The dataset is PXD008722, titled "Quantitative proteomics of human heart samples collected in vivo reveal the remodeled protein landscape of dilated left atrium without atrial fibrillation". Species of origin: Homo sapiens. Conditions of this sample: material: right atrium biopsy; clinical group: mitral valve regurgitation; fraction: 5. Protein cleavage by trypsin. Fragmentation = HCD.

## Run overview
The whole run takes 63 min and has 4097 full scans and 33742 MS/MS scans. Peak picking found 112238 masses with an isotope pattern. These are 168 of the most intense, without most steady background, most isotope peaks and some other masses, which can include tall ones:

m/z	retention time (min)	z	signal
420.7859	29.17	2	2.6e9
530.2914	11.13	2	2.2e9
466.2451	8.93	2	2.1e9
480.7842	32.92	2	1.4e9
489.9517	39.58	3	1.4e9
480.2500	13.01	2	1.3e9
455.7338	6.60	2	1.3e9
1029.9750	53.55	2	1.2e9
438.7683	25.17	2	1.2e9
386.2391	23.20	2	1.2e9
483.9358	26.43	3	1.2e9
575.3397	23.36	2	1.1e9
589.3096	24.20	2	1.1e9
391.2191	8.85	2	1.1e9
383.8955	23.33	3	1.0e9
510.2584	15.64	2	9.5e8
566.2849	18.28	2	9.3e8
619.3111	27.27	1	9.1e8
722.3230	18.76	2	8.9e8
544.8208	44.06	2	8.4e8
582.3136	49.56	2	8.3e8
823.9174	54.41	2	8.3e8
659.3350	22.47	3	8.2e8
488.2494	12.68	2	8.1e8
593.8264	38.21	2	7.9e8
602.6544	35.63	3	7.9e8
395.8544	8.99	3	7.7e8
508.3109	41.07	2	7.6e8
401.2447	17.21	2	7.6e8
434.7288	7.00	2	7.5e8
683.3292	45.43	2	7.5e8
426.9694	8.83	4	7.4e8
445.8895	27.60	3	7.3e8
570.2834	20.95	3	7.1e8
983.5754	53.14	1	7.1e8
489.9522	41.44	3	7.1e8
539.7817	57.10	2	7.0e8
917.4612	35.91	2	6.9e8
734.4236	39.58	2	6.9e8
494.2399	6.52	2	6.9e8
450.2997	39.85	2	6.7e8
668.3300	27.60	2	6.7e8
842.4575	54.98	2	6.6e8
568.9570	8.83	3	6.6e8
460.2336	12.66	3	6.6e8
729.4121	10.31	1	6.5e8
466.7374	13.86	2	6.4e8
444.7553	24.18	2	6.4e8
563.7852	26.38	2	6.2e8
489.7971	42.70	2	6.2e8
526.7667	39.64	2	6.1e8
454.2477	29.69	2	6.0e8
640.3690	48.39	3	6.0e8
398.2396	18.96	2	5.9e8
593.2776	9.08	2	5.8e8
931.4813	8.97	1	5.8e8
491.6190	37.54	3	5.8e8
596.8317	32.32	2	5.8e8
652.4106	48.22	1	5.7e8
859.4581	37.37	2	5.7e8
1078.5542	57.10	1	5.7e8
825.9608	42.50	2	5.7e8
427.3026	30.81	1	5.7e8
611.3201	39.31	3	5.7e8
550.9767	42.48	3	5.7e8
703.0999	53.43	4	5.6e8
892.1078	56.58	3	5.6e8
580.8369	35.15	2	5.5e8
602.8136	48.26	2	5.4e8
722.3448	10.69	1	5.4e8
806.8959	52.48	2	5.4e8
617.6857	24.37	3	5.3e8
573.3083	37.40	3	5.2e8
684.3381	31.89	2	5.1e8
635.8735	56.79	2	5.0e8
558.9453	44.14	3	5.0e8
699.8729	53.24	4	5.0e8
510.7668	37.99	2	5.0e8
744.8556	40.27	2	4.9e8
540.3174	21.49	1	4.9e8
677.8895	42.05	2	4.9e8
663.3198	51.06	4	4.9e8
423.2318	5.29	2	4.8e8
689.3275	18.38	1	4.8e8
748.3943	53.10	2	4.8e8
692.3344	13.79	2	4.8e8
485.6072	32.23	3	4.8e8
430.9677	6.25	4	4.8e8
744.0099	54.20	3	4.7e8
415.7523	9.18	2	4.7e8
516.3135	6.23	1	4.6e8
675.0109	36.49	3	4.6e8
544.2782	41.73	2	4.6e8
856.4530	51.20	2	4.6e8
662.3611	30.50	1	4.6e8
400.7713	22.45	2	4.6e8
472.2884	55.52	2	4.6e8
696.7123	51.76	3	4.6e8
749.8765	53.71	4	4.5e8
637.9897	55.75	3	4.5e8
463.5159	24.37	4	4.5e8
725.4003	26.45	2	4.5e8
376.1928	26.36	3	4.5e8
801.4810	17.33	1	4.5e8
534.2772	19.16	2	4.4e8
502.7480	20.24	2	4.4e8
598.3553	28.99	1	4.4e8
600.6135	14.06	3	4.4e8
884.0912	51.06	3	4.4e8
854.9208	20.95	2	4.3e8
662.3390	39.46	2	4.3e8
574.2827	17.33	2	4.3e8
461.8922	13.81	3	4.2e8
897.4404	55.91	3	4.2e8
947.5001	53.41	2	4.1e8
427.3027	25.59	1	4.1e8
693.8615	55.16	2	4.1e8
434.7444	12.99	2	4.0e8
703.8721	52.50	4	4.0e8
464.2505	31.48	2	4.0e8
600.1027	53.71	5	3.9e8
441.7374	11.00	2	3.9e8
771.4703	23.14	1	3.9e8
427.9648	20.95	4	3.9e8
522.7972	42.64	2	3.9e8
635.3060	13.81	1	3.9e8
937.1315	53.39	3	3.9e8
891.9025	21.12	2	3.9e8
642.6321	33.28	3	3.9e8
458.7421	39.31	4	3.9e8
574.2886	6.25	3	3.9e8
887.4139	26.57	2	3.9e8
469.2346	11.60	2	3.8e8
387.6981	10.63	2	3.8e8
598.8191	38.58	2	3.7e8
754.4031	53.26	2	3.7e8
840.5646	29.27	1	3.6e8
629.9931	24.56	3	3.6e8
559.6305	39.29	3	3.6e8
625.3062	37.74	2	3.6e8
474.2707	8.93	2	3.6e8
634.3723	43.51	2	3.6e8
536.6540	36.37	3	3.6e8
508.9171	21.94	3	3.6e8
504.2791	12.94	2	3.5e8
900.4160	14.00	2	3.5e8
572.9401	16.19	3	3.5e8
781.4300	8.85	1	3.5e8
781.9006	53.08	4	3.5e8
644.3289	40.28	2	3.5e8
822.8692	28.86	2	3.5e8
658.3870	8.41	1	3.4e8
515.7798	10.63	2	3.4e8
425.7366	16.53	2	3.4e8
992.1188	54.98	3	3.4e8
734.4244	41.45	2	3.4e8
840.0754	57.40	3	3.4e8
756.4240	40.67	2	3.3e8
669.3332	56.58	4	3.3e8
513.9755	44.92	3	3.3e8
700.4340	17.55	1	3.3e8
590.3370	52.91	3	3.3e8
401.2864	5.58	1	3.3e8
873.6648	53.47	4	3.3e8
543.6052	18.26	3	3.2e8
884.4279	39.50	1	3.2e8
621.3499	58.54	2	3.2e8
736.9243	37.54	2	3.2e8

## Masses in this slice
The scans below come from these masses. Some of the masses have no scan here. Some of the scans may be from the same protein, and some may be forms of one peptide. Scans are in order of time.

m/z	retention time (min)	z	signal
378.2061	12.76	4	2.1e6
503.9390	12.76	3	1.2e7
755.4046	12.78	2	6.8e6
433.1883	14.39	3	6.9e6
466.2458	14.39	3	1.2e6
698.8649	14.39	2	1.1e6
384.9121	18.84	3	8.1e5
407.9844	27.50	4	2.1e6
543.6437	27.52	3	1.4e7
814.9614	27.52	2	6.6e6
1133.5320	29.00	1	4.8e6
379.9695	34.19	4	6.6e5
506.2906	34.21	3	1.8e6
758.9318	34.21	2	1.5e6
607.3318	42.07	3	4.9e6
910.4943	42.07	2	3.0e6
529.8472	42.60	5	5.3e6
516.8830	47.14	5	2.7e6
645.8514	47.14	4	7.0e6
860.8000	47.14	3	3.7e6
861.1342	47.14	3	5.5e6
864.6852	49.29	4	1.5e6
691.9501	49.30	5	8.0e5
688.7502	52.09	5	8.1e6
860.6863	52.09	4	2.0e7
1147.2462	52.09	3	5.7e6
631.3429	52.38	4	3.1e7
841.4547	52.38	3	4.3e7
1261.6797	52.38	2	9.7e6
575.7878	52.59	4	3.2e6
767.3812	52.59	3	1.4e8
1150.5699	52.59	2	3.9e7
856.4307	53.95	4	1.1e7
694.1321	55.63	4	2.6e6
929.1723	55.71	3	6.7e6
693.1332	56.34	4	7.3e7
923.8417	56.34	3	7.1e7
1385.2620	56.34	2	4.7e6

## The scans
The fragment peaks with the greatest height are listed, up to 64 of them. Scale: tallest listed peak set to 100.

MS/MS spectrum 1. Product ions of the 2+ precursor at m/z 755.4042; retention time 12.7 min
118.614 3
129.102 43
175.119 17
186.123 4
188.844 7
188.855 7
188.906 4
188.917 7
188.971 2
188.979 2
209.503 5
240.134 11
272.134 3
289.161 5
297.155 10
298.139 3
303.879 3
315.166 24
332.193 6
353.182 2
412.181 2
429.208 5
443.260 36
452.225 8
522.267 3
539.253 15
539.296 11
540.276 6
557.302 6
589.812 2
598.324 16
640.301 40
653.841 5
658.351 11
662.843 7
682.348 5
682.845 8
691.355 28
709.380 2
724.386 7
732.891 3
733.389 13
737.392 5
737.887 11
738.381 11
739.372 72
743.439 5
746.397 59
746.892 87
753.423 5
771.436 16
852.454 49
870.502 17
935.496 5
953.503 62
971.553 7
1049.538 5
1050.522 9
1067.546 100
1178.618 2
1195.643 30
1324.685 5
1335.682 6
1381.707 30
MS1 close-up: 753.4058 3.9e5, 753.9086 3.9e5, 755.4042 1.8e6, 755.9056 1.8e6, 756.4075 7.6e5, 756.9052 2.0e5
Fragment matches: {"175.119": "y1 +R", "289.161": "y2 +N", "452.225": "y3 +Y", "539.253": "y4 +S", "640.301": "y5 +T", "739.372": "y6 +V", "852.454": "y7 +I", "953.503": "y8 +T", "1067.546": "y9 +N", "1195.643": "y10 +K", "598.324": "y10^2", "1324.685": "y11 +E", "662.843": "y11^2", "1381.707": "y12 +G", "691.355": "y12^2", "186.123": "b2 +KG", "315.166": "b3 +E", "443.260": "b4 +K", "557.302": "b5 +N", "658.351": "b6 +T", "771.436": "b7 +I", "870.502": "b8 +V", "971.553": "b9 +T", "1335.682": "b12 +SYN", "272.134": "y2-NH3", "935.496": "y8-H2O", "1049.538": "y9-H2O", "1050.522": "y9-NH3", "1178.618": "y10-NH3", "589.812": "y10-NH3^2", "653.841": "y11-H2O^2", "682.348": "y12-H2O^2", "682.845": "y12-NH3^2", "297.155": "b3-H2O", "298.139": "b3-NH3", "539.296": "b5-H2O", "540.276": "b5-NH3", "753.423": "b7-H2O", "743.439": "a7", "746.397": "prec-H2O^2", "746.892": "prec-NH3^2", "429.208": "GEKN internal"}
Match: KGEKNTIVTSYNR, 0.99
From: Aconitate hydratase, mitochondrial (ACO2, Q99798)

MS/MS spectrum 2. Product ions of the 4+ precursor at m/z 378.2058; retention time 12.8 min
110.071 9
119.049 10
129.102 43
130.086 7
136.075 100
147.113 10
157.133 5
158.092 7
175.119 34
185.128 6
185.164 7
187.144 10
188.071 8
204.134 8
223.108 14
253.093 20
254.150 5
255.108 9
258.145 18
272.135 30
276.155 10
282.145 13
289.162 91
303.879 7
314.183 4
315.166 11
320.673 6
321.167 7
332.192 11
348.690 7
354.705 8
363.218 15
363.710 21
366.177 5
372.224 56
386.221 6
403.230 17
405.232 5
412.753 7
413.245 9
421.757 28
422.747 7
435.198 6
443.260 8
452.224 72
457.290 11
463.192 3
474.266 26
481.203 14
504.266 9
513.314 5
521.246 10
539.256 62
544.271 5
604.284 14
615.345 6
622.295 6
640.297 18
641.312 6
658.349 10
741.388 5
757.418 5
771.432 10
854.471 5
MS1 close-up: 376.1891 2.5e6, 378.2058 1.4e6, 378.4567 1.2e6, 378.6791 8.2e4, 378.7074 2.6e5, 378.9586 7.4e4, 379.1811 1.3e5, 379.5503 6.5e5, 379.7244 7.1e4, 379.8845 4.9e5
The same neutral mass as scan 1, at another charge and at about the same time. Recurring here: scan 1's b3, b4, b6, b7, y1, y2, y3 and y4.
Fragment matches: {"175.119": "y1 +R", "289.162": "y2 +N", "452.224": "y3 +Y", "539.256": "y4 +S", "315.166": "b3 +KGE", "443.260": "b4 +K", "658.349": "b6 +NT", "771.432": "b7 +I", "386.221": "b7^2", "158.092": "y1-NH3", "272.135": "y2-NH3", "435.198": "y3-NH3", "521.246": "y4-H2O", "622.295": "y5-H2O", "320.673": "b6-H2O^2", "321.167": "b6-NH3^2", "258.145": "EK internal", "136.075": "Imm-Y"}
Match: KGEKNTIVTSYNR, 0.99
From: Aconitate hydratase, mitochondrial (ACO2, Q99798)

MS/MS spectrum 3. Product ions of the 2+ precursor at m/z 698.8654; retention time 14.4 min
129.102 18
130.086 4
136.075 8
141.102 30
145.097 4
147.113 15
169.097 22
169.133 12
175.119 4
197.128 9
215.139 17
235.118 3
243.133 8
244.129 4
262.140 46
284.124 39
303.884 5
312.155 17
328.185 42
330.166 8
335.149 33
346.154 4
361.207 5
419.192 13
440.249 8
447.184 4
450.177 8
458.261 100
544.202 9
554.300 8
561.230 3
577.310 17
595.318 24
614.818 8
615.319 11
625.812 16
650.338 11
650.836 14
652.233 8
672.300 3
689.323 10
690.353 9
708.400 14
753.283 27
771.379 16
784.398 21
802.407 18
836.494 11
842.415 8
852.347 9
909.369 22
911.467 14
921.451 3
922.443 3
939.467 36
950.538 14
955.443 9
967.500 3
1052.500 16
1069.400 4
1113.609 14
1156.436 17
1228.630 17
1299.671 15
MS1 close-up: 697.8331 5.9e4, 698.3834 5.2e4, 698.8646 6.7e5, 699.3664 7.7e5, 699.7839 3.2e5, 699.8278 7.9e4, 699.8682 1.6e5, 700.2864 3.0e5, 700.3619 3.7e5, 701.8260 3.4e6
Fragment matches: {"147.113": "y1 +K", "262.140": "y2 +D", "361.207": "y3 +V", "458.261": "y4 +P", "595.318": "y5 +H", "708.400": "y6 +I", "836.494": "y7 +K", "950.538": "y8 +N", "1113.609": "y9 +Y", "1228.630": "y10 +D", "614.818": "y10^2", "1299.671": "y11 +A", "650.338": "y11^2", "169.097": "b2 +PA", "284.124": "b3 +D", "447.184": "b4 +Y", "561.230": "b5 +N", "689.323": "b6 +K", "802.407": "b7 +I", "939.467": "b8 +H", "625.812": "b11^2 +PVD", "129.102": "y1-H2O", "130.086": "y1-NH3", "244.129": "y2-H2O", "440.249": "y4-H2O", "577.310": "y5-H2O", "544.202": "b5-NH3", "672.300": "b6-NH3", "784.398": "b7-H2O", "921.451": "b8-H2O", "922.443": "b8-NH3", "141.102": "a2", "419.192": "a4", "911.467": "a8", "690.353": "prec-NH3^2", "169.133": "PV-CO internal", "197.128": "PV internal", "235.118": "HP internal", "312.155": "PVD internal", "136.075": "Imm-Y", "615.319": "y10^2+i", "650.836": "y11^2+i"}
Match: PADYNKIHPVDK, 0.99
From: Aconitate hydratase, mitochondrial (ACO2, Q99798)

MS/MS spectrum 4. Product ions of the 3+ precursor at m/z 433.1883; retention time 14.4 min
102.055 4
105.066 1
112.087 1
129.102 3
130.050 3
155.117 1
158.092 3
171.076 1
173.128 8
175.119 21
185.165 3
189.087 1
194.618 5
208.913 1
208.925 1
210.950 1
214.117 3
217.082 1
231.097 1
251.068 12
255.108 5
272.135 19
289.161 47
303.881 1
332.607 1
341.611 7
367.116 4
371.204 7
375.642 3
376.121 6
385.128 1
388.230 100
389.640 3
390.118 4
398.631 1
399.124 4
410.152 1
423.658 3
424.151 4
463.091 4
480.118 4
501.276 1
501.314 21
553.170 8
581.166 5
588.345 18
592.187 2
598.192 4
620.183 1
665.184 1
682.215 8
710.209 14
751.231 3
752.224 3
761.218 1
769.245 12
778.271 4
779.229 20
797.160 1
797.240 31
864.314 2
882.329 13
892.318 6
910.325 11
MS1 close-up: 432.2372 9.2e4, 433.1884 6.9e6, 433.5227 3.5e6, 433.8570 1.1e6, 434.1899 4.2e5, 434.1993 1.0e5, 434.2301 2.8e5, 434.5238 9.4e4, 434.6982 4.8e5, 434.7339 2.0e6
Fragment matches: none
Match: unassigned

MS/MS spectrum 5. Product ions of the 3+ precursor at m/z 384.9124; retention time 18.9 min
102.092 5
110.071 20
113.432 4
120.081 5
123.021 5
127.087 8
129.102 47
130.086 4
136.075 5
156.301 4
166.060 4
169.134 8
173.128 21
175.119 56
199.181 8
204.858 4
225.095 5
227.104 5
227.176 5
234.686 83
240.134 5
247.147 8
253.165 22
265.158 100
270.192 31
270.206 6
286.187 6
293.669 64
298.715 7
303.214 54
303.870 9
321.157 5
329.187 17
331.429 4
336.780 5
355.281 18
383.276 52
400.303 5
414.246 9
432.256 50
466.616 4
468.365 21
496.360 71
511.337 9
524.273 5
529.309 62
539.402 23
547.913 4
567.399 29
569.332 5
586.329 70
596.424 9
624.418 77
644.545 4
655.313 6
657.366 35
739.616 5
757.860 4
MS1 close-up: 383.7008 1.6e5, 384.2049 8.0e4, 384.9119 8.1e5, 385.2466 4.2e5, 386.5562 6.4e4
Fragment matches: {"175.119": "y1 +R", "303.214": "y2 +K", "432.256": "y3 +E", "529.309": "y4 +P", "265.158": "y4^2", "586.329": "y5 +G", "293.669": "y5^2", "657.366": "y6 +A", "329.187": "y6^2", "270.192": "b2 +LR", "383.276": "b3 +L", "496.360": "b4 +I", "567.399": "b5 +A", "624.418": "b6 +G", "286.187": "y2-NH3", "414.246": "y3-H2O", "253.165": "b2-NH3", "127.087": "b2-NH3^2", "355.281": "a3", "468.365": "a4", "539.402": "a5", "596.424": "a6", "199.181": "LI-CO internal", "227.104": "PE internal", "227.176": "LI internal"}
Match: LRLIAGPEKR, 0.99
From: Nicotinate phosphoribosyltransferase (NAPRT, Q6XQN6)

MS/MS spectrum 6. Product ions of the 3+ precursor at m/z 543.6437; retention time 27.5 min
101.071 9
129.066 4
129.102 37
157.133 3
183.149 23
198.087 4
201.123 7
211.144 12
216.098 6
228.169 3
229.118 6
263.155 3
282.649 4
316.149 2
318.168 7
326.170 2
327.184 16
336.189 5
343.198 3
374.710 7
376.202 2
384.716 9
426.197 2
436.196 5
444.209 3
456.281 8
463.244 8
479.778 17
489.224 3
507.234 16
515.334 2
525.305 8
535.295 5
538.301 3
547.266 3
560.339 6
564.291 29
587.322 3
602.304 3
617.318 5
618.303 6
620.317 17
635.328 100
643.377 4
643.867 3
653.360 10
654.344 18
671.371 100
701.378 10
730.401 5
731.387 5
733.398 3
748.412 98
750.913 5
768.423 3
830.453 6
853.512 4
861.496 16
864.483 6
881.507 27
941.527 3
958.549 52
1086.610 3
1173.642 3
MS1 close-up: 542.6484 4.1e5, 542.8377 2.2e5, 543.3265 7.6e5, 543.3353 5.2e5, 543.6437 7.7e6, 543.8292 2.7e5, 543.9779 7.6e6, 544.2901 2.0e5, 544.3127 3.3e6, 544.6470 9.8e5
Fragment matches: {"463.244": "y3 +C[Carbamidomethyl]RK", "564.291": "y4 +T", "282.649": "y4^2", "635.328": "y5 +A", "318.168": "y5^2", "748.412": "y6 +I", "374.710": "y6^2", "861.496": "y7 +L", "958.549": "y8 +P", "479.778": "y8^2", "1086.610": "y9 +Q", "1173.642": "y10 +S", "587.322": "y10^2", "643.867": "y11^2 +L", "701.378": "y12^2 +D", "750.913": "y13^2 +V", "228.169": "b2 +KV", "343.198": "b3 +D", "456.281": "b4 +L", "671.371": "b6 +SQ", "336.189": "b6^2", "768.423": "b7 +P", "384.716": "b7^2", "881.507": "b8 +L", "129.102": "y1-H2O", "547.266": "y4-NH3", "617.318": "y5-H2O", "618.303": "y5-NH3", "730.401": "y6-H2O", "731.387": "y6-NH3", "941.527": "y8-NH3", "535.295": "y9-NH3^2", "211.144": "b2-NH3", "326.170": "b3-NH3", "525.305": "b5-H2O", "263.155": "b5-H2O^2", "653.360": "b6-H2O", "654.344": "b6-NH3", "327.184": "b6-H2O^2", "376.202": "b7-NH3^2", "864.483": "b8-NH3", "733.398": "b13-NH3^2", "643.377": "a6", "853.512": "a8", "198.087": "SQ-H2O internal", "201.123": "LS internal", "216.098": "SQ internal", "229.118": "DL internal", "316.149": "DLS internal", "444.209": "DLSQ internal", "489.224": "ATC[Carbamidomethyl]R internal", "101.071": "Imm-Q"}
Match: KVDLSQPLIATC[Carbamidomethyl]RK, 0.99
From: Thiosulfate sulfurtransferase (TST, Q16762)

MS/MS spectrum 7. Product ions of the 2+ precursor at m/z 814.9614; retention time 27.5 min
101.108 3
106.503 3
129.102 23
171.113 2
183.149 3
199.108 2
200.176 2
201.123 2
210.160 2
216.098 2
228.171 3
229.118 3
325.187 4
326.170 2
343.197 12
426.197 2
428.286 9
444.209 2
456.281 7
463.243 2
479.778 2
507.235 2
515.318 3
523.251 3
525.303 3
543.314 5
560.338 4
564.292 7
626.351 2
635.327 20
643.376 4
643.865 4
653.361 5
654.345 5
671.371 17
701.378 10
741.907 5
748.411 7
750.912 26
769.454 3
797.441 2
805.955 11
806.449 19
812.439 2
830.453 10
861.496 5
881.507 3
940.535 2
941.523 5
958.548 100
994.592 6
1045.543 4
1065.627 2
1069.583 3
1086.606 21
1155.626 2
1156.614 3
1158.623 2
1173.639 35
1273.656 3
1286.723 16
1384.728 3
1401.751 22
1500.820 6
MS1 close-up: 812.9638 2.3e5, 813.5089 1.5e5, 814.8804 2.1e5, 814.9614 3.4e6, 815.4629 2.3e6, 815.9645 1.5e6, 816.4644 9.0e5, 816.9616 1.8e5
The same neutral mass as scan 6, at another charge and at about the same time. The peaks in common include that scan's y7, y8, y8^2, y9, y10, y11^2, y12^2 and y13^2.
Fragment matches: {"463.243": "y3 +C[Carbamidomethyl]RK", "564.292": "y4 +T", "635.327": "y5 +A", "748.411": "y6 +I", "861.496": "y7 +L", "958.548": "y8 +P", "479.778": "y8^2", "1086.606": "y9 +Q", "1173.639": "y10 +S", "1286.723": "y11 +L", "643.865": "y11^2", "1401.751": "y12 +D", "701.378": "y12^2", "1500.820": "y13 +V", "750.912": "y13^2", "228.171": "b2 +KV", "343.197": "b3 +D", "456.281": "b4 +L", "543.314": "b5 +S", "671.371": "b6 +Q", "881.507": "b8 +PL", "994.592": "b9 +I", "1065.627": "b10 +A", "741.907": "b13^2 +TC[Carbamidomethyl]R", "129.102": "y1-H2O", "940.535": "y8-H2O", "941.523": "y8-NH3", "1069.583": "y9-NH3", "1155.626": "y10-H2O", "1156.614": "y10-NH3", "1384.728": "y12-NH3", "210.160": "b2-H2O", "325.187": "b3-H2O", "326.170": "b3-NH3", "525.303": "b5-H2O", "653.361": "b6-H2O", "654.345": "b6-NH3", "101.108": "a1", "200.176": "a2", "428.286": "a4", "515.318": "a5", "643.376": "a6", "805.955": "prec-H2O^2", "806.449": "prec-NH3^2", "201.123": "LS internal", "216.098": "SQ internal", "229.118": "DL internal", "444.209": "DLSQ internal"}
Match: KVDLSQPLIATC[Carbamidomethyl]RK, 0.99
From: Thiosulfate sulfurtransferase (TST, Q16762)

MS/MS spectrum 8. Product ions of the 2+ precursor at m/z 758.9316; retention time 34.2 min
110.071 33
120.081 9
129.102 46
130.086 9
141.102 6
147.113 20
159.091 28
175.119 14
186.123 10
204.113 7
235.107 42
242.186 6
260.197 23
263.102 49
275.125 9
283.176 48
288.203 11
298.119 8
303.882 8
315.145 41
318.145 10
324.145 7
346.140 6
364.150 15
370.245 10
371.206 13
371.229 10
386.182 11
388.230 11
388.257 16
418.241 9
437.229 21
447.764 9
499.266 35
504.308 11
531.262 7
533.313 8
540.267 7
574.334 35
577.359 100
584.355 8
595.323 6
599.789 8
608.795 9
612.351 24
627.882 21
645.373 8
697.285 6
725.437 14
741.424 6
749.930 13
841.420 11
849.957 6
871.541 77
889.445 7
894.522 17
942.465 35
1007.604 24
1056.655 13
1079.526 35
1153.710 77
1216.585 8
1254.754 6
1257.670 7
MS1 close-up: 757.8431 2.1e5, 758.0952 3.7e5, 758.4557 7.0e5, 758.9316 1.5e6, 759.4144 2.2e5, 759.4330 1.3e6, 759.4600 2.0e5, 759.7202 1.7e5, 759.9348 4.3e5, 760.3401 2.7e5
Fragment matches: {"147.113": "y1 +K", "260.197": "y2 +I", "533.313": "y4 +C[Carbamidomethyl]I", "871.541": "y7 +PLK", "1056.655": "y9 +GK", "1153.710": "y10 +P", "577.359": "y10^2", "1254.754": "y11 +T", "627.882": "y11^2", "263.102": "b2 +DF", "364.150": "b3 +T", "1257.670": "b11", "129.102": "y1-H2O", "130.086": "y1-NH3", "242.186": "y2-H2O", "346.140": "b3-H2O", "235.107": "a2", "749.930": "prec-H2O^2", "186.123": "GK internal", "283.176": "PGK internal", "499.266": "PLKC[Carbamidomethyl] internal", "612.351": "PLKC[Carbamidomethyl]I internal", "725.437": "PLKC[Carbamidomethyl]II internal", "120.081": "Imm-F"}
Match: DFTPGKPLKC[Carbamidomethyl]IIK, 0.99
From: Aconitate hydratase, mitochondrial (ACO2, Q99798)

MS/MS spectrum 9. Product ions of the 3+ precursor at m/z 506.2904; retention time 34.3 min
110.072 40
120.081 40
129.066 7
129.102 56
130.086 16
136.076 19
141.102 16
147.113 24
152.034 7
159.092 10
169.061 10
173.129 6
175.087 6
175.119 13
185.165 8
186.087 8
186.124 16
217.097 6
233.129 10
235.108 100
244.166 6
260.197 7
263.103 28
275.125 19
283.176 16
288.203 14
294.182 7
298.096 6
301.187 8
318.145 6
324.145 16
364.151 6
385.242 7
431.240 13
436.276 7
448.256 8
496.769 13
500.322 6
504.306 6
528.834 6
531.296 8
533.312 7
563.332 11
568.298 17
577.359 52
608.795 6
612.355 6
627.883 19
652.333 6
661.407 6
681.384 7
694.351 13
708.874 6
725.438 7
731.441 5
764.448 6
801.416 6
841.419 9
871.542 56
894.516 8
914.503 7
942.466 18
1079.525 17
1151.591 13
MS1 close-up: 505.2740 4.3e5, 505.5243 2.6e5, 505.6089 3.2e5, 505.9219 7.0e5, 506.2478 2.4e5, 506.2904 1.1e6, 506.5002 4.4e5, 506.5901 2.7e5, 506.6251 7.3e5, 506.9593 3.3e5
Same neutral mass as scan 8, in a different charge state and at about the same time. The peaks in common include scan 8's b2, b3, y1, y2, y4, y7, y10^2 and y11^2.
Fragment matches: {"147.113": "y1 +K", "260.197": "y2 +I", "533.312": "y4 +C[Carbamidomethyl]I", "661.407": "y5 +K", "871.542": "y7 +PL", "436.276": "y7^2", "500.322": "y8^2 +K", "528.834": "y9^2 +G", "577.359": "y10^2 +P", "385.242": "y10^3", "627.883": "y11^2 +T", "263.103": "b2 +DF", "364.151": "b3 +T", "129.102": "y1-H2O", "130.086": "y1-NH3", "235.108": "a2", "186.124": "GK internal", "283.176": "PGK internal", "612.355": "PLKC[Carbamidomethyl]I internal", "725.438": "PLKC[Carbamidomethyl]II internal", "120.081": "Imm-F"}
Match: DFTPGKPLKC[Carbamidomethyl]IIK, 0.99
From: Aconitate hydratase, mitochondrial (ACO2, Q99798)

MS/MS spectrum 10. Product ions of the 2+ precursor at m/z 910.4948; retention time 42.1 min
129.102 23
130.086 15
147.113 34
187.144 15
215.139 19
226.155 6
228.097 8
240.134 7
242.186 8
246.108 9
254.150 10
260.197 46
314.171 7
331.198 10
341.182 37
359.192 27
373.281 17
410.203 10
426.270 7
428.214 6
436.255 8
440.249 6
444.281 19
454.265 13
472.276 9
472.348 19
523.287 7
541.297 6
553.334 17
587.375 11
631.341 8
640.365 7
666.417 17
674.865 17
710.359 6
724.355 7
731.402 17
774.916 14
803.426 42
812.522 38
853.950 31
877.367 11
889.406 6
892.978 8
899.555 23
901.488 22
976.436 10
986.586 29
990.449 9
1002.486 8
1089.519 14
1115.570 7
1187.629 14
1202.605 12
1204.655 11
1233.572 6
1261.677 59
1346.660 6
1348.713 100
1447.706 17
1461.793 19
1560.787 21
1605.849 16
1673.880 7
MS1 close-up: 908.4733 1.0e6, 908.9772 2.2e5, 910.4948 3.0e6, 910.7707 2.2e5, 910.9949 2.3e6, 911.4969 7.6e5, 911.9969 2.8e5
Fragment matches: {"147.113": "y1 +K", "260.197": "y2 +L", "373.281": "y3 +I", "472.348": "y4 +V", "587.375": "y5 +D", "812.522": "y7 +PK", "899.555": "y8 +S", "986.586": "y9 +S", "1204.655": "y10 +W[Dioxidation]", "1261.677": "y11 +G", "631.341": "y11^2", "1348.713": "y12 +S", "674.865": "y12^2", "1461.793": "y13 +L", "731.402": "y13^2", "774.916": "y14^2 +S", "1605.849": "y15 +G", "803.426": "y15^2", "853.950": "y16^2 +T", "215.139": "b2 +LT", "359.192": "b4 +GS", "472.276": "b5 +L", "1447.706": "b14", "724.355": "b14^2", "1560.787": "b15 +I", "1673.880": "b16 +L", "129.102": "y1-H2O", "130.086": "y1-NH3", "242.186": "y2-H2O", "1187.629": "y10-NH3", "254.150": "b3-H2O", "341.182": "b4-H2O", "454.265": "b5-H2O", "541.297": "b6-H2O", "990.449": "b10-H2O", "187.144": "a2", "331.198": "a4", "444.281": "a5", "901.488": "prec-H2O^2", "226.155": "PK internal", "228.097": "TGS-H2O internal", "246.108": "TGS internal", "428.214": "SPKD internal", "440.249": "PKDV internal", "553.334": "PKDVI internal", "666.417": "PKDVIL internal"}
Match: LTGSLSGW[Dioxidation]SSPKDVILK, 0.90
From: Aconitate hydratase, mitochondrial (ACO2, Q99798)

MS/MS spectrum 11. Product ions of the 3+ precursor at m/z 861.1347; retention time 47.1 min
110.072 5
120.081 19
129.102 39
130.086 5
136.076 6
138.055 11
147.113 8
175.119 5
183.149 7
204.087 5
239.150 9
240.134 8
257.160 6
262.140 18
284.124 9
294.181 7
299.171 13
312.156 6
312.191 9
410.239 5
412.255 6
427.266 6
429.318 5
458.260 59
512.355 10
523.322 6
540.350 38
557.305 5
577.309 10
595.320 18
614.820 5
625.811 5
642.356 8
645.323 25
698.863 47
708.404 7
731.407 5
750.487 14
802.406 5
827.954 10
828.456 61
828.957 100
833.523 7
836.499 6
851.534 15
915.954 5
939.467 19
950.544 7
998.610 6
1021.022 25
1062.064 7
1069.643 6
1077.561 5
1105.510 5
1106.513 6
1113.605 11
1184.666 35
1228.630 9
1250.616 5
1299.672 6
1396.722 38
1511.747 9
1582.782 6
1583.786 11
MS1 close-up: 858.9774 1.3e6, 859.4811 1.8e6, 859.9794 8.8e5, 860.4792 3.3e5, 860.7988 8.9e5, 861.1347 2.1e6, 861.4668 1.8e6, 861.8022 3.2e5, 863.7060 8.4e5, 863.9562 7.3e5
Fragment matches: {"147.113": "y1 +K", "262.140": "y2 +D", "458.260": "y4 +PV", "595.320": "y5 +H", "708.404": "y6 +I", "836.499": "y7 +K", "950.544": "y8 +N", "1113.605": "y9 +Y", "557.305": "y9^2", "1228.630": "y10 +D", "614.820": "y10^2", "1299.672": "y11 +A", "1396.722": "y12 +P", "698.863": "y12^2", "1511.747": "y13 +D", "1582.782": "y14 +A", "915.954": "y16^2 +TF", "1021.022": "y18^2 +PL", "1077.561": "y19^2 +L", "257.160": "b2 +KQ", "427.266": "b4 +GL", "540.350": "b5 +L", "750.487": "b7 +PL", "851.534": "b8 +T", "998.610": "b9 +F", "1069.643": "b10 +A", "1184.666": "b11 +D", "1062.064": "b19^2", "129.102": "y1-H2O", "130.086": "y1-NH3", "577.309": "y5-H2O", "239.150": "b2-H2O", "240.134": "b2-NH3", "120.081": "b2-H2O^2", "410.239": "b4-NH3", "523.322": "b5-NH3", "833.523": "b8-H2O", "512.355": "a5", "284.124": "ADP internal", "294.181": "PLT-H2O internal", "299.171": "QGL internal", "312.156": "PVD internal", "312.191": "PLT internal", "412.255": "QGLL internal", "645.323": "PLTFAD internal", "110.072": "Imm-H", "136.076": "Imm-Y", "1583.786": "y14+i"}
Match: KQGLLPLTFADPADYNKIHPVDK with an M+1 precursor, 0.99
From: Aconitate hydratase, mitochondrial (ACO2, Q99798)

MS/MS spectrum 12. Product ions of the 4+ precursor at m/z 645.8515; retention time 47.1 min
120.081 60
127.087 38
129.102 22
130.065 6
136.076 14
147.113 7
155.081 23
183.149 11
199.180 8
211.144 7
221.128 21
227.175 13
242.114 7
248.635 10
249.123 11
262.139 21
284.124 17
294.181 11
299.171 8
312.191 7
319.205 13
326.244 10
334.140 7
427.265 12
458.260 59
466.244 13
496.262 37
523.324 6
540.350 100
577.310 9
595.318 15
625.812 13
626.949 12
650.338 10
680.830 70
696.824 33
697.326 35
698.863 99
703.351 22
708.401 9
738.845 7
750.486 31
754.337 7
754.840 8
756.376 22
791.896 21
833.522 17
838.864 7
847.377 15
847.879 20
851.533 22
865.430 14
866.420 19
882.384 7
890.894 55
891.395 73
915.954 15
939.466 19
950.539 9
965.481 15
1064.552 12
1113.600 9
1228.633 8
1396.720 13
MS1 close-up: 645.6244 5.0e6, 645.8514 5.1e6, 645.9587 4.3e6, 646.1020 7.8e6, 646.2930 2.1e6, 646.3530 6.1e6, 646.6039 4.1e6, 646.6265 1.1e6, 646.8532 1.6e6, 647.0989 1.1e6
Against scan 3, this peptide measures about 1183.66 Da heavier. Recurring here: that scan's y2, y4, y5, y6, y8, y9, y10 and y11^2.
Fragment matches: {"147.113": "y1 +K", "262.139": "y2 +D", "458.260": "y4 +PV", "595.318": "y5 +H", "708.401": "y6 +I", "950.539": "y8 +NK", "1113.600": "y9 +Y", "1228.633": "y10 +D", "650.338": "y11^2 +A", "1396.720": "y12 +P", "698.863": "y12^2", "466.244": "y12^3", "756.376": "y13^2 +D", "791.896": "y14^2 +A", "865.430": "y15^2 +F", "915.954": "y16^2 +T", "427.265": "b4", "540.350": "b5 +L", "319.205": "b6^2 +P", "750.486": "b7 +L", "851.533": "b8 +T", "129.102": "y1-H2O", "577.310": "y5-H2O", "120.081": "b2-H2O^2", "523.324": "b5-NH3", "833.522": "b8-H2O", "183.149": "LP-CO internal", "199.180": "LL-CO internal", "211.144": "LP internal", "221.128": "TF-CO internal", "227.175": "LL internal", "249.123": "TF internal", "284.124": "ADP internal", "294.181": "PLT-H2O internal", "299.171": "QGL internal", "312.191": "PLT internal", "334.140": "FAD internal", "136.076": "Imm-Y"}
Match: KQGLLPLTFADPADYNKIHPVDK, 0.99
From: Aconitate hydratase, mitochondrial (ACO2, Q99798)

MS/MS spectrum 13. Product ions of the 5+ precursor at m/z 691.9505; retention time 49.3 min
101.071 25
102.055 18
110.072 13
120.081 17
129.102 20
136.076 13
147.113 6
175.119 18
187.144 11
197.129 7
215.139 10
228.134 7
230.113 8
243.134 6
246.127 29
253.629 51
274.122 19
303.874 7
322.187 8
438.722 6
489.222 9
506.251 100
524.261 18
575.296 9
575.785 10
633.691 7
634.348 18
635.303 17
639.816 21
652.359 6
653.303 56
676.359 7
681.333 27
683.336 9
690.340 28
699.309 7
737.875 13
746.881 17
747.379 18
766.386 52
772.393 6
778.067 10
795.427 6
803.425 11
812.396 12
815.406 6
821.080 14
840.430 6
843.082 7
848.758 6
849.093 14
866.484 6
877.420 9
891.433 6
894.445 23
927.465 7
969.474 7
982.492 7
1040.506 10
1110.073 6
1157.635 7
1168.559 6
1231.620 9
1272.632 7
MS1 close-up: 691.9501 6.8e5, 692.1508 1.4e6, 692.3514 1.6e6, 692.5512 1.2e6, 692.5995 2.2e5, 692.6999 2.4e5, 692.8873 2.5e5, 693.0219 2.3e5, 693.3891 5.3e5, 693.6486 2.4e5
Fragment matches: {"175.119": "y1 +R", "322.187": "y2 +F", "524.261": "y3 +W[Oxidation]", "653.303": "y4 +E", "766.386": "y5 +I", "894.445": "y6 +Q", "982.492": "y15^2", "274.122": "b2 +C[Carbamidomethyl]I", "652.359": "b5 +IKH", "575.296": "b10^2", "639.816": "b11^2 +E", "690.340": "b12^2 +T", "746.881": "b13^2 +I", "803.425": "b14^2 +L", "778.067": "b20^3", "821.080": "b21^3 +E", "506.251": "y3-H2O", "877.420": "y6-NH3", "438.722": "y6-H2O^2", "634.348": "b5-H2O", "681.333": "b12-H2O^2", "737.875": "b13-H2O^2", "1272.632": "b22-H2O^2", "246.127": "a2", "187.144": "TI-CO internal", "197.129": "TI-H2O internal", "215.139": "TI internal", "228.134": "LN internal", "230.113": "TQ internal", "243.134": "IE internal", "101.071": "Imm-Q", "102.055": "Imm-E", "110.072": "Imm-H", "120.081": "Imm-F", "747.379": "b13^2+i"}
Match: C[Carbamidomethyl]IIKHPNGTQETILLNHTFNETQIEW[Oxidation]FR, 0.90
From: Aconitate hydratase, mitochondrial (ACO2, Q99798)

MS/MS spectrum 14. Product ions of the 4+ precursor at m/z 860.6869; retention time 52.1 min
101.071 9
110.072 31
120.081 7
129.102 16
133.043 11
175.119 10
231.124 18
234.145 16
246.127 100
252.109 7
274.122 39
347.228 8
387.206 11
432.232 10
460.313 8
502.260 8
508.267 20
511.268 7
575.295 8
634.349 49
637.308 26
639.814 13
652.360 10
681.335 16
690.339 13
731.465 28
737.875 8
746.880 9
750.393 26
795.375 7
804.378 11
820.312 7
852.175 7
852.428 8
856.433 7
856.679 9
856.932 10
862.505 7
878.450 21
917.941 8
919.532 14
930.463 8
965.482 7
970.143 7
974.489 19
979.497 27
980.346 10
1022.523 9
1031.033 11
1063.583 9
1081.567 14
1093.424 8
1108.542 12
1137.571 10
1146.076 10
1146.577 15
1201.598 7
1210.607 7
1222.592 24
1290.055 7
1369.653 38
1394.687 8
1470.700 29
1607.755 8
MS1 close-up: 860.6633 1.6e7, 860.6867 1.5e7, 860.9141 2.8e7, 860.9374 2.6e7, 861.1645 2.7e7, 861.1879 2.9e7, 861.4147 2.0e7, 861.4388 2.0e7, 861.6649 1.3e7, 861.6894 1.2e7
Relative to scan 13, the neutral mass is about 16.00 Da lighter. Shared peaks include that scan's b2, b5, b10^2, b11^2, b12^2, b13^2 and y1. Shifted by that mass, divided by the ion's charge: scan 13's y3 to 508.267, y4 to 637.308, y5 to 750.393, y6 to 878.450, y15^2 to 974.489.
Fragment matches: {"175.119": "y1 +R", "508.267": "y3 +WF", "637.308": "y4 +E", "750.393": "y5 +I", "878.450": "y6 +Q", "979.497": "y7 +T", "1108.542": "y8 +E", "1222.592": "y9 +N", "1369.653": "y10 +F", "1470.700": "y11 +T", "1607.755": "y12 +H", "804.378": "y12^2", "917.941": "y14^2 +LN", "974.489": "y15^2 +L", "1031.033": "y16^2 +I", "1146.076": "y18^2 +ET", "1394.687": "y23^2", "274.122": "b2 +C[Carbamidomethyl]I", "387.206": "b3 +I", "652.360": "b5 +KH", "432.232": "b7^2 +PN", "511.268": "b9^2 +GT", "575.295": "b10^2 +Q", "639.814": "b11^2 +E", "690.339": "b12^2 +T", "746.880": "b13^2 +I", "795.375": "y12-H2O^2", "965.482": "y15-H2O^2", "1022.523": "y16-NH3^2", "1137.571": "y18-NH3^2", "1201.598": "y19-NH3^2", "634.349": "b5-H2O", "502.260": "b9-H2O^2", "681.335": "b12-H2O^2", "737.875": "b13-H2O^2", "133.043": "a1", "246.127": "a2", "856.433": "prec-NH3^4", "252.109": "NH internal", "101.071": "Imm-Q", "110.072": "Imm-H", "120.081": "Imm-F", "856.679": "prec-NH3^4+i", "856.932": "prec-NH3^4+2i", "1146.577": "y18^2+i"}
Match: C[Carbamidomethyl]IIKHPNGTQETILLNHTFNETQIEWFR, 0.99
From: Aconitate hydratase, mitochondrial (ACO2, Q99798)

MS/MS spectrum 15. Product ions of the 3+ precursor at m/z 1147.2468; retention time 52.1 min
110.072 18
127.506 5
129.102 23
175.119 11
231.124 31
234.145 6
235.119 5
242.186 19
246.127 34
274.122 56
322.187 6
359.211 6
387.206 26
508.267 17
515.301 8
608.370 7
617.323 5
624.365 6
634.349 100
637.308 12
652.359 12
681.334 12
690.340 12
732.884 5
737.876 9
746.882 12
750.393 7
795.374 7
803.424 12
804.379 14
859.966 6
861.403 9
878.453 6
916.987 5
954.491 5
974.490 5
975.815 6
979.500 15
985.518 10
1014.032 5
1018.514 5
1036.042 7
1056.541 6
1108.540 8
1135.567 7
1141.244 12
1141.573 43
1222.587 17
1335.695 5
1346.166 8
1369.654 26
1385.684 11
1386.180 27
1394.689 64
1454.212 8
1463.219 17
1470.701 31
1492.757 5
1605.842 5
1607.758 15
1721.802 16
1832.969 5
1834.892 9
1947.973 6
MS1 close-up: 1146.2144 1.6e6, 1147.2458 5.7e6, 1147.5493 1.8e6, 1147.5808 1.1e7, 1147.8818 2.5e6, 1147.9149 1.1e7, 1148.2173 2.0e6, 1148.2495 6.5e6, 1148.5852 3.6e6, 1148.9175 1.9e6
The same neutral mass as scan 14, in a different charge state and at about the same time. Shared peaks include that scan's y8, y9, y10, y11, y12, y12^2, y15^2 and y23^2.
Fragment matches: {"175.119": "y1 +R", "322.187": "y2 +F", "508.267": "y3 +W", "637.308": "y4 +E", "750.393": "y5 +I", "878.453": "y6 +Q", "979.500": "y7 +T", "1108.540": "y8 +E", "1222.587": "y9 +N", "1369.654": "y10 +F", "1470.701": "y11 +T", "1607.758": "y12 +H", "804.379": "y12^2", "1721.802": "y13 +N", "861.403": "y13^2", "1834.892": "y14 +L", "1947.973": "y15 +L", "974.490": "y15^2", "1346.166": "y22^2", "1394.689": "y23^2 +P", "1463.219": "y24^2 +H", "1018.514": "y25^3 +K", "274.122": "b2 +C[Carbamidomethyl]I", "387.206": "b3 +I", "515.301": "b4 +K", "652.359": "b5 +H", "690.340": "b12^2", "1492.757": "b13 +I", "746.882": "b13^2", "1605.842": "b14 +L", "803.424": "b14^2", "859.966": "b15^2 +L", "1832.969": "b16 +N", "916.987": "b16^2", "985.518": "b17^2 +H", "1036.042": "b18^2 +T", "795.374": "y12-H2O^2", "1385.684": "y23-H2O^2", "1386.180": "y23-NH3^2", "1454.212": "y24-H2O^2", "634.349": "b5-H2O", "681.334": "b12-H2O^2", "737.876": "b13-H2O^2", "246.127": "a2", "359.211": "a3", "624.365": "a5", "1141.244": "prec-H2O^3", "1141.573": "prec-NH3^3", "235.119": "HP internal", "242.186": "IK internal", "110.072": "Imm-H"}
Match: C[Carbamidomethyl]IIKHPNGTQETILLNHTFNETQIEWFR, 0.99
From: Aconitate hydratase, mitochondrial (ACO2, Q99798)

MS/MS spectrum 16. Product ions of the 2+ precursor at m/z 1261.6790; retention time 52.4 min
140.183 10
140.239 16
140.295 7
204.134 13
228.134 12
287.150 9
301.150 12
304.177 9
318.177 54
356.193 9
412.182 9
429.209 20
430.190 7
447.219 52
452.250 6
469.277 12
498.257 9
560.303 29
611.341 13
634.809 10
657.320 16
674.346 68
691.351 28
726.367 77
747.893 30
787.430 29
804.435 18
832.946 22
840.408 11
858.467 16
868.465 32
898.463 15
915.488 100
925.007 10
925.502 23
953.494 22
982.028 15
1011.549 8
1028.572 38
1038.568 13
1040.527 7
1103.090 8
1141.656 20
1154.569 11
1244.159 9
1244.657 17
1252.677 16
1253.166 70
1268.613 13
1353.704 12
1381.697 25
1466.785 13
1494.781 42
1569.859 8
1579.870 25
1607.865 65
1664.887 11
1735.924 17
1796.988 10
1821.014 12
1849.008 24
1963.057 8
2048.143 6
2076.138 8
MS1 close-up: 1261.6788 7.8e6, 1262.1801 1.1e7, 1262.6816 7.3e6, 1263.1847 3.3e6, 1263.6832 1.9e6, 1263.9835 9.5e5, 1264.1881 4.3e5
Fragment matches: {"204.134": "y2 +GK", "318.177": "y3 +N", "447.219": "y4 +E", "560.303": "y5 +I", "674.346": "y6 +N", "787.430": "y7 +I", "858.467": "y8 +A", "915.488": "y9 +G", "1028.572": "y10 +I", "1141.656": "y11 +L", "1569.859": "y15", "1796.988": "y17 +NI", "304.177": "b2 +FR", "498.257": "b4 +GH", "611.341": "b5 +L", "726.367": "b6 +D", "840.408": "b7 +N", "953.494": "b8 +I", "1040.527": "b9 +S", "1154.569": "b10 +N", "1268.613": "b11 +N", "634.809": "b11^2", "1381.697": "b12 +L", "691.351": "b12^2", "1494.781": "b13 +L", "747.893": "b13^2", "1607.865": "b14 +I", "804.435": "b14^2", "1664.887": "b15 +G", "832.946": "b15^2", "1735.924": "b16 +A", "868.465": "b16^2", "1849.008": "b17 +I", "925.007": "b17^2", "1963.057": "b18 +N", "982.028": "b18^2", "2076.138": "b19 +I", "1038.568": "b19^2", "1103.090": "b20^2 +E", "301.150": "y3-NH3", "429.209": "y4-H2O", "430.190": "y4-NH3", "657.320": "y6-NH3", "898.463": "y9-NH3", "1011.549": "y10-NH3", "287.150": "b2-NH3", "925.502": "a8", "1353.704": "a12", "1466.785": "a13", "1579.870": "a14", "1821.014": "a17", "2048.143": "a19", "1252.677": "prec-H2O^2", "1253.166": "prec-NH3^2", "228.134": "NI internal", "356.193": "GAIN internal"}
Match: FRGHLDNISNNLLIGAINIENGK, 0.99
From: Aconitate hydratase, mitochondrial (ACO2, Q99798)

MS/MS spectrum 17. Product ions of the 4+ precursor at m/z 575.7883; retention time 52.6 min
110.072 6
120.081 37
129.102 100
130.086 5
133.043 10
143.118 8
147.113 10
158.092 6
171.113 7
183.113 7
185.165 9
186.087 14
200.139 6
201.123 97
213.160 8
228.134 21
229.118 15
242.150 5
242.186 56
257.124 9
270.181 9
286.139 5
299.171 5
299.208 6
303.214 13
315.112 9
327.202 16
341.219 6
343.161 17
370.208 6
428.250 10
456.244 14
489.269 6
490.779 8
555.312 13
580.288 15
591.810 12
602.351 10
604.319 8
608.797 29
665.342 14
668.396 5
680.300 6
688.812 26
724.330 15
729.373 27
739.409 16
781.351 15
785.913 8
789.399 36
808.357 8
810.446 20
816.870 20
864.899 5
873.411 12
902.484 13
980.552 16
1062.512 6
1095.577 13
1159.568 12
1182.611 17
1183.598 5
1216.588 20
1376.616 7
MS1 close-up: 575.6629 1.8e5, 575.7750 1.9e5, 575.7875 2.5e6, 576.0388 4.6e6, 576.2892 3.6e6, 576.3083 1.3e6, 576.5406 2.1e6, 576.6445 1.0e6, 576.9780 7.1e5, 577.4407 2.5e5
Fragment matches: {"147.113": "y1 +K", "303.214": "y2 +R", "604.319": "y4 +WD", "789.399": "y6 +GQ", "902.484": "y7 +I", "1062.512": "y8 +C[Carbamidomethyl]", "1159.568": "y9 +P", "580.288": "y9^2", "1216.588": "y10 +G", "608.797": "y10^2", "1376.616": "y11 +C[Carbamidomethyl]", "688.812": "y11^2", "724.330": "y12^2 +A", "781.351": "y13^2 +N", "816.870": "y14^2 +A", "873.411": "y15^2 +L", "229.118": "b2 +DL", "286.139": "b3 +G", "343.161": "b4 +G", "456.244": "b5 +I", "555.312": "b6 +V", "668.396": "b7 +L", "129.102": "y1-H2O", "130.086": "y1-NH3", "680.300": "y11-NH3^2", "808.357": "y14-NH3^2", "864.899": "y15-NH3^2", "201.123": "a2", "428.250": "a5", "143.118": "LG-CO internal", "158.092": "AN-CO internal", "171.113": "LG internal", "185.165": "IV-CO internal", "186.087": "AN internal", "213.160": "IV internal", "228.134": "LGG internal", "257.124": "ANA internal", "270.181": "GIV internal", "299.171": "LAN internal", "315.112": "C[Carbamidomethyl]GP internal", "327.202": "GGIV internal", "341.219": "LGGI internal", "370.208": "LANA internal", "133.043": "Imm-C(cam)"}
Match: DLGGIVLANAC[Carbamidomethyl]GPC[Carbamidomethyl]IGQWDRK, 0.99
From: Aconitate hydratase, mitochondrial (ACO2, Q99798)

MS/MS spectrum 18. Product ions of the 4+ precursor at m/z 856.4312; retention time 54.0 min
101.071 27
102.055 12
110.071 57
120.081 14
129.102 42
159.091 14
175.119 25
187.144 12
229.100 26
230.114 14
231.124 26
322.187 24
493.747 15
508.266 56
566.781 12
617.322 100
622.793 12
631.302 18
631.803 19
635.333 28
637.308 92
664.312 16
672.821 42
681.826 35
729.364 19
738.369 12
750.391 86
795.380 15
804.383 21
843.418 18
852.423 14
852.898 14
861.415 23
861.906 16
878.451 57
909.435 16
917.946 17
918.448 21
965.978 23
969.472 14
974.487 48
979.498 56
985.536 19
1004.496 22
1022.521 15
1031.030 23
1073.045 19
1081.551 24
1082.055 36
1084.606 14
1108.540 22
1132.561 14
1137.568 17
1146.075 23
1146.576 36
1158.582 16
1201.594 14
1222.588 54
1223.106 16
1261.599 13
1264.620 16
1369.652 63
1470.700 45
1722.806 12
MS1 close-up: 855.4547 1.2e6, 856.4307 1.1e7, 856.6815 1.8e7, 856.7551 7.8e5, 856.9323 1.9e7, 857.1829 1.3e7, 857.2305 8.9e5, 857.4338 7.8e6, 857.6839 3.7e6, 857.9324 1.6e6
Relative to scan 14, the neutral mass is about 17.02 Da lighter. The peaks in common include scan 14's y9, y10, y11, y12^2, y14^2, y15^2, y16^2 and y18^2. Moved by the same mass, divided by the ion's charge: scan 14's b5 to 635.333, b10^2 to 566.781, b11^2 to 631.302, b12^2 to 681.826, b13^2 to 738.369.
Fragment matches: {"175.119": "y1 +R", "322.187": "y2 +F", "508.266": "y3 +W", "637.308": "y4 +E", "750.391": "y5 +I", "878.451": "y6 +Q", "979.498": "y7 +T", "1108.540": "y8 +E", "1222.588": "y9 +N", "1369.652": "y10 +F", "1470.700": "y11 +T", "804.383": "y12^2 +H", "917.946": "y14^2 +LN", "974.487": "y15^2 +L", "1031.030": "y16^2 +I", "1081.551": "y17^2 +T", "1146.075": "y18^2 +E", "635.333": "b5", "1004.496": "b9", "1132.561": "b10 +Q", "566.781": "b10^2", "1261.599": "b11 +E", "631.302": "b11^2", "681.826": "b12^2 +T", "738.369": "b13^2 +I", "795.380": "y12-H2O^2", "852.898": "y13-NH3^2", "909.435": "y14-NH3^2", "965.978": "y15-NH3^2", "1022.521": "y16-NH3^2", "1073.045": "y17-NH3^2", "1137.568": "y18-NH3^2", "1201.594": "y19-NH3^2", "617.322": "b5-H2O", "493.747": "b9-H2O^2", "622.793": "b11-NH3^2", "672.821": "b12-H2O^2", "729.364": "b13-H2O^2", "1264.620": "b22-NH3^2", "229.100": "a2", "230.114": "TQ internal", "101.071": "Imm-Q", "102.055": "Imm-E", "110.071": "Imm-H", "120.081": "Imm-F", "159.091": "Imm-W", "631.803": "b11^2+i", "918.448": "y14^2+i", "1082.055": "y17^2+i", "1146.576": "y18^2+i"}
Match: C[Pyro-carbamidomethyl]IIKHPNGTQETILLNHTFNETQIEWFR, 0.70
From: Aconitate hydratase, mitochondrial (ACO2, Q99798), if the peptide is right

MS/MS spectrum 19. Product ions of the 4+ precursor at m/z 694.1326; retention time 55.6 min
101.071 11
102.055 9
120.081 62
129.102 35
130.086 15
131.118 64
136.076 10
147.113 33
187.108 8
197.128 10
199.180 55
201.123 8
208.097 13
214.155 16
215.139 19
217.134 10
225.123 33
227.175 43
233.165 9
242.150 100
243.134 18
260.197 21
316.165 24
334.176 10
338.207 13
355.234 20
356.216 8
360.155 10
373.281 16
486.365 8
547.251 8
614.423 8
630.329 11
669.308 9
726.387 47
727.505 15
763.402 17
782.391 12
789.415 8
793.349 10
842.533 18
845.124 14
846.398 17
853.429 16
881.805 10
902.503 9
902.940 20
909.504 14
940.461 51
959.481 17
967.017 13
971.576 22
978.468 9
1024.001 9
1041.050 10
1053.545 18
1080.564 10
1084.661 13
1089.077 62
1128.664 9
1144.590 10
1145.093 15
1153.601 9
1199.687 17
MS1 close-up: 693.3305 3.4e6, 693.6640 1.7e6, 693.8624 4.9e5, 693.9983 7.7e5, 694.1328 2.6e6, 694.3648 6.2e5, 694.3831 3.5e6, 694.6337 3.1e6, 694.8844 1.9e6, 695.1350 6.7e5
Fragment matches: {"147.113": "y1 +K", "260.197": "y2 +I", "373.281": "y3 +L", "486.365": "y4 +I", "614.423": "y5 +Q", "727.505": "y6 +L", "842.533": "y7 +D", "971.576": "y8 +E", "1084.661": "y9 +L", "1199.687": "y10 +D", "909.504": "y15^2", "967.017": "y16^2 +D", "1089.077": "y18^2 +PF", "726.387": "y18^3", "1153.601": "y19^2 +E", "242.150": "b2 +LQ", "355.234": "b3 +L", "1024.001": "b17^2", "129.102": "y1-H2O", "130.086": "y1-NH3", "1145.093": "y19-NH3^2", "225.123": "b2-NH3", "338.207": "b3-NH3", "214.155": "a2", "199.180": "LL-CO internal", "215.139": "LE-CO internal", "227.175": "LL internal", "243.134": "LE internal", "356.216": "LLE internal", "360.155": "PFD internal", "793.349": "PFDKW[Trp->Kynurenin]D internal", "101.071": "Imm-Q", "102.055": "Imm-E", "120.081": "Imm-F"}
Match: LQLLEPFDKW[Trp->Kynurenin]DGKDLEDLQILIK, 0.80
From: Aconitate hydratase, mitochondrial (ACO2, Q99798), if the peptide is right

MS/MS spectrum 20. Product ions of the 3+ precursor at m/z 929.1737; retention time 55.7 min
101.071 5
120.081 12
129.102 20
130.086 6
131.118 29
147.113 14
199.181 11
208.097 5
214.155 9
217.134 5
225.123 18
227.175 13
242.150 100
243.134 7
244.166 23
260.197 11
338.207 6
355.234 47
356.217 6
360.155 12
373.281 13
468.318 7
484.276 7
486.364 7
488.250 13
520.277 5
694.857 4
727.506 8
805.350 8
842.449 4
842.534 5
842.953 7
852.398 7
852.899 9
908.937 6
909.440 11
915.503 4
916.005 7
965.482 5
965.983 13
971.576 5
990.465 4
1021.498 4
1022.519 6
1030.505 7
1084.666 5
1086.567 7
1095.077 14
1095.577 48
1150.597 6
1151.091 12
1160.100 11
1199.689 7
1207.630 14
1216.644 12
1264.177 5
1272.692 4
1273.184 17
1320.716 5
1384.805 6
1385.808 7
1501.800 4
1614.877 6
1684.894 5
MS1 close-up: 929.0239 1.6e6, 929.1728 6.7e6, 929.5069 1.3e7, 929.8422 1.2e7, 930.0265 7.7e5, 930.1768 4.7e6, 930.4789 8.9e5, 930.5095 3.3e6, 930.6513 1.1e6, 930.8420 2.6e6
Fragment matches: {"147.113": "y1 +K", "260.197": "y2 +I", "373.281": "y3 +L", "486.364": "y4 +I", "727.506": "y6 +LQ", "842.534": "y7 +D", "971.576": "y8 +E", "1084.666": "y9 +L", "1199.689": "y10 +D", "1384.805": "y12 +GK", "915.503": "y15^2 +KW[Oxidation]D", "1095.077": "y18^2 +PFD", "1272.692": "y21^2 +LLE", "242.150": "b2 +LQ", "355.234": "b3 +L", "468.318": "b4 +L", "129.102": "y1-H2O", "130.086": "y1-NH3", "842.449": "y14-H2O^2", "1151.091": "y19-NH3^2", "1207.630": "y20-NH3^2", "1264.177": "y21-NH3^2", "225.123": "b2-NH3", "338.207": "b3-NH3", "1021.498": "b17-NH3^2", "214.155": "a2", "199.181": "LL-CO internal", "227.175": "LL internal", "243.134": "LE internal", "356.217": "LLE internal", "360.155": "PFD internal", "484.276": "QLLE internal", "488.250": "PFDK internal", "805.350": "PFDKW[Oxidation]D internal", "101.071": "Imm-Q", "120.081": "Imm-F", "842.953": "y14-H2O^2+i", "916.005": "y15^2+i", "1385.808": "y12+i"}
Match: LQLLEPFDKW[Oxidation]DGKDLEDLQILIK, 0.70
From: Aconitate hydratase, mitochondrial (ACO2, Q99798), if the peptide is right

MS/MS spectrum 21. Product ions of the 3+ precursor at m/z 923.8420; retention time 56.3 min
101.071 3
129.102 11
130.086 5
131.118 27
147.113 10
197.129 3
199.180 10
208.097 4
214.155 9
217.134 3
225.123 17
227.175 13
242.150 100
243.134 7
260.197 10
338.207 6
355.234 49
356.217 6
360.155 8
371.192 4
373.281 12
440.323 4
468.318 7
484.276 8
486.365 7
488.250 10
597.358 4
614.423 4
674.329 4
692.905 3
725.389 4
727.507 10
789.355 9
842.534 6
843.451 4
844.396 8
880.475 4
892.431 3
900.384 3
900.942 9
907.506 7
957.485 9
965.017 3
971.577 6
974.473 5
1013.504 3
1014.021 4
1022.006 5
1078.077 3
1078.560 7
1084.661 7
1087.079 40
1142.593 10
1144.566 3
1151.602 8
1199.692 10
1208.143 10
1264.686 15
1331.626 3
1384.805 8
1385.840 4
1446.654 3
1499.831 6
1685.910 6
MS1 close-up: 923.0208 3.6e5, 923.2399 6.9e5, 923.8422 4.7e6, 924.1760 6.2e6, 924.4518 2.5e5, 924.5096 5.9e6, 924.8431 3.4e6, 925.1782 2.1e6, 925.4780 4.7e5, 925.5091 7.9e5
Fragment matches: {"147.113": "y1 +K", "260.197": "y2 +I", "373.281": "y3 +L", "486.365": "y4 +I", "614.423": "y5 +Q", "727.507": "y6 +L", "842.534": "y7 +D", "971.577": "y8 +E", "1084.661": "y9 +L", "1199.692": "y10 +D", "1384.805": "y12 +GK", "692.905": "y12^2", "1499.831": "y13 +D", "1685.910": "y14 +W", "843.451": "y14^2", "907.506": "y15^2 +K", "965.017": "y16^2 +D", "1087.079": "y18^2 +PF", "1151.602": "y19^2 +E", "1208.143": "y20^2 +L", "1264.686": "y21^2 +L", "242.150": "b2 +LQ", "355.234": "b3 +L", "468.318": "b4 +L", "597.358": "b5 +E", "1022.006": "b17^2", "129.102": "y1-H2O", "130.086": "y1-NH3", "1078.077": "y18-H2O^2", "225.123": "b2-NH3", "338.207": "b3-NH3", "214.155": "a2", "440.323": "a4", "199.180": "LL-CO internal", "227.175": "LL internal", "243.134": "LE internal", "356.217": "LLE internal", "360.155": "PFD internal", "484.276": "QLLE internal", "488.250": "PFDK internal", "674.329": "PFDKW internal", "789.355": "PFDKWD internal", "101.071": "Imm-Q"}
Match: LQLLEPFDKWDGKDLEDLQILIK, 0.99
From: Aconitate hydratase, mitochondrial (ACO2, Q99798)

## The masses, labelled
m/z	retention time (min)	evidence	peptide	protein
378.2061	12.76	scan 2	KGEKNTIVTSYNR	ACO2
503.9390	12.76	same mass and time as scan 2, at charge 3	KGEKNTIVTSYNR	ACO2
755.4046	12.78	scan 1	KGEKNTIVTSYNR	ACO2
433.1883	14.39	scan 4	unknown	-
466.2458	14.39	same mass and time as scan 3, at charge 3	PADYNKIHPVDK	ACO2
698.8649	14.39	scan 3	PADYNKIHPVDK	ACO2
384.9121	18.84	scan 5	LRLIAGPEKR	NAPRT
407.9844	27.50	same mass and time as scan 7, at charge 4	KVDLSQPLIATC[Carbamidomethyl]RK	TST
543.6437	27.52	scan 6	KVDLSQPLIATC[Carbamidomethyl]RK	TST
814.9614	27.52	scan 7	KVDLSQPLIATC[Carbamidomethyl]RK	TST
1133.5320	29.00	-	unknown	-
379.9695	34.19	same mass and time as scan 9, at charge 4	DFTPGKPLKC[Carbamidomethyl]IIK	ACO2
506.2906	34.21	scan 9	DFTPGKPLKC[Carbamidomethyl]IIK	ACO2
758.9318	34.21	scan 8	DFTPGKPLKC[Carbamidomethyl]IIK	ACO2
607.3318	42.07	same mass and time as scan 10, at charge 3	LTGSLSGW[Dioxidation]SSPKDVILK	ACO2
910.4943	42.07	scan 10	LTGSLSGW[Dioxidation]SSPKDVILK	ACO2
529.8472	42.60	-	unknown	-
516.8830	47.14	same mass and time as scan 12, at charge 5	KQGLLPLTFADPADYNKIHPVDK	ACO2
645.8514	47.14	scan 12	KQGLLPLTFADPADYNKIHPVDK	ACO2
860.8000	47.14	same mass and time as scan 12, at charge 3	KQGLLPLTFADPADYNKIHPVDK	ACO2
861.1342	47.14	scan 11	KQGLLPLTFADPADYNKIHPVDK with an M+1 precursor	ACO2
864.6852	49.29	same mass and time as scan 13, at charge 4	C[Carbamidomethyl]IIKHPNGTQETILLNHTFNETQIEW[Oxidation]FR	ACO2
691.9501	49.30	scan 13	C[Carbamidomethyl]IIKHPNGTQETILLNHTFNETQIEW[Oxidation]FR	ACO2
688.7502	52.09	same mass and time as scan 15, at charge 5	C[Carbamidomethyl]IIKHPNGTQETILLNHTFNETQIEWFR	ACO2
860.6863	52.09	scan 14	C[Carbamidomethyl]IIKHPNGTQETILLNHTFNETQIEWFR	ACO2
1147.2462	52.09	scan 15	C[Carbamidomethyl]IIKHPNGTQETILLNHTFNETQIEWFR	ACO2
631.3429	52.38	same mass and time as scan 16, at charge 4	FRGHLDNISNNLLIGAINIENGK	ACO2
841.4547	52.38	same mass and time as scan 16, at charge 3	FRGHLDNISNNLLIGAINIENGK	ACO2
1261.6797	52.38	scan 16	FRGHLDNISNNLLIGAINIENGK	ACO2
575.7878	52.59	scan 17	DLGGIVLANAC[Carbamidomethyl]GPC[Carbamidomethyl]IGQWDRK	ACO2
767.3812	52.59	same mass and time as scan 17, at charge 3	DLGGIVLANAC[Carbamidomethyl]GPC[Carbamidomethyl]IGQWDRK	ACO2
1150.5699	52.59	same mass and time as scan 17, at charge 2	DLGGIVLANAC[Carbamidomethyl]GPC[Carbamidomethyl]IGQWDRK	ACO2
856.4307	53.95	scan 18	C[Pyro-carbamidomethyl]IIKHPNGTQETILLNHTFNETQIEWFR (uncertain)	ACO2, if the peptide is right
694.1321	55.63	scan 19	LQLLEPFDKW[Trp->Kynurenin]DGKDLEDLQILIK (uncertain)	ACO2, if the peptide is right
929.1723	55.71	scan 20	LQLLEPFDKW[Oxidation]DGKDLEDLQILIK (uncertain)	ACO2, if the peptide is right
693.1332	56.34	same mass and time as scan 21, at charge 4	LQLLEPFDKWDGKDLEDLQILIK	ACO2
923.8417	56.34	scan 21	LQLLEPFDKWDGKDLEDLQILIK	ACO2
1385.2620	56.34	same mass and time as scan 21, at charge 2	LQLLEPFDKWDGKDLEDLQILIK	ACO2

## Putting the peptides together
- Scans 1, 2, 3, 8, 9, 10, 11, 12, 13, 14, 15, 16, 17 and 21: 9 peptides of Aconitate hydratase, mitochondrial (ACO2, Q99798). These scans cover residues 234-250, 438-458, 462-474, 565-587, 606-628, 701-723 and 731-767 of its 780 residues. Scans 18, 19 and 20 may belong here too.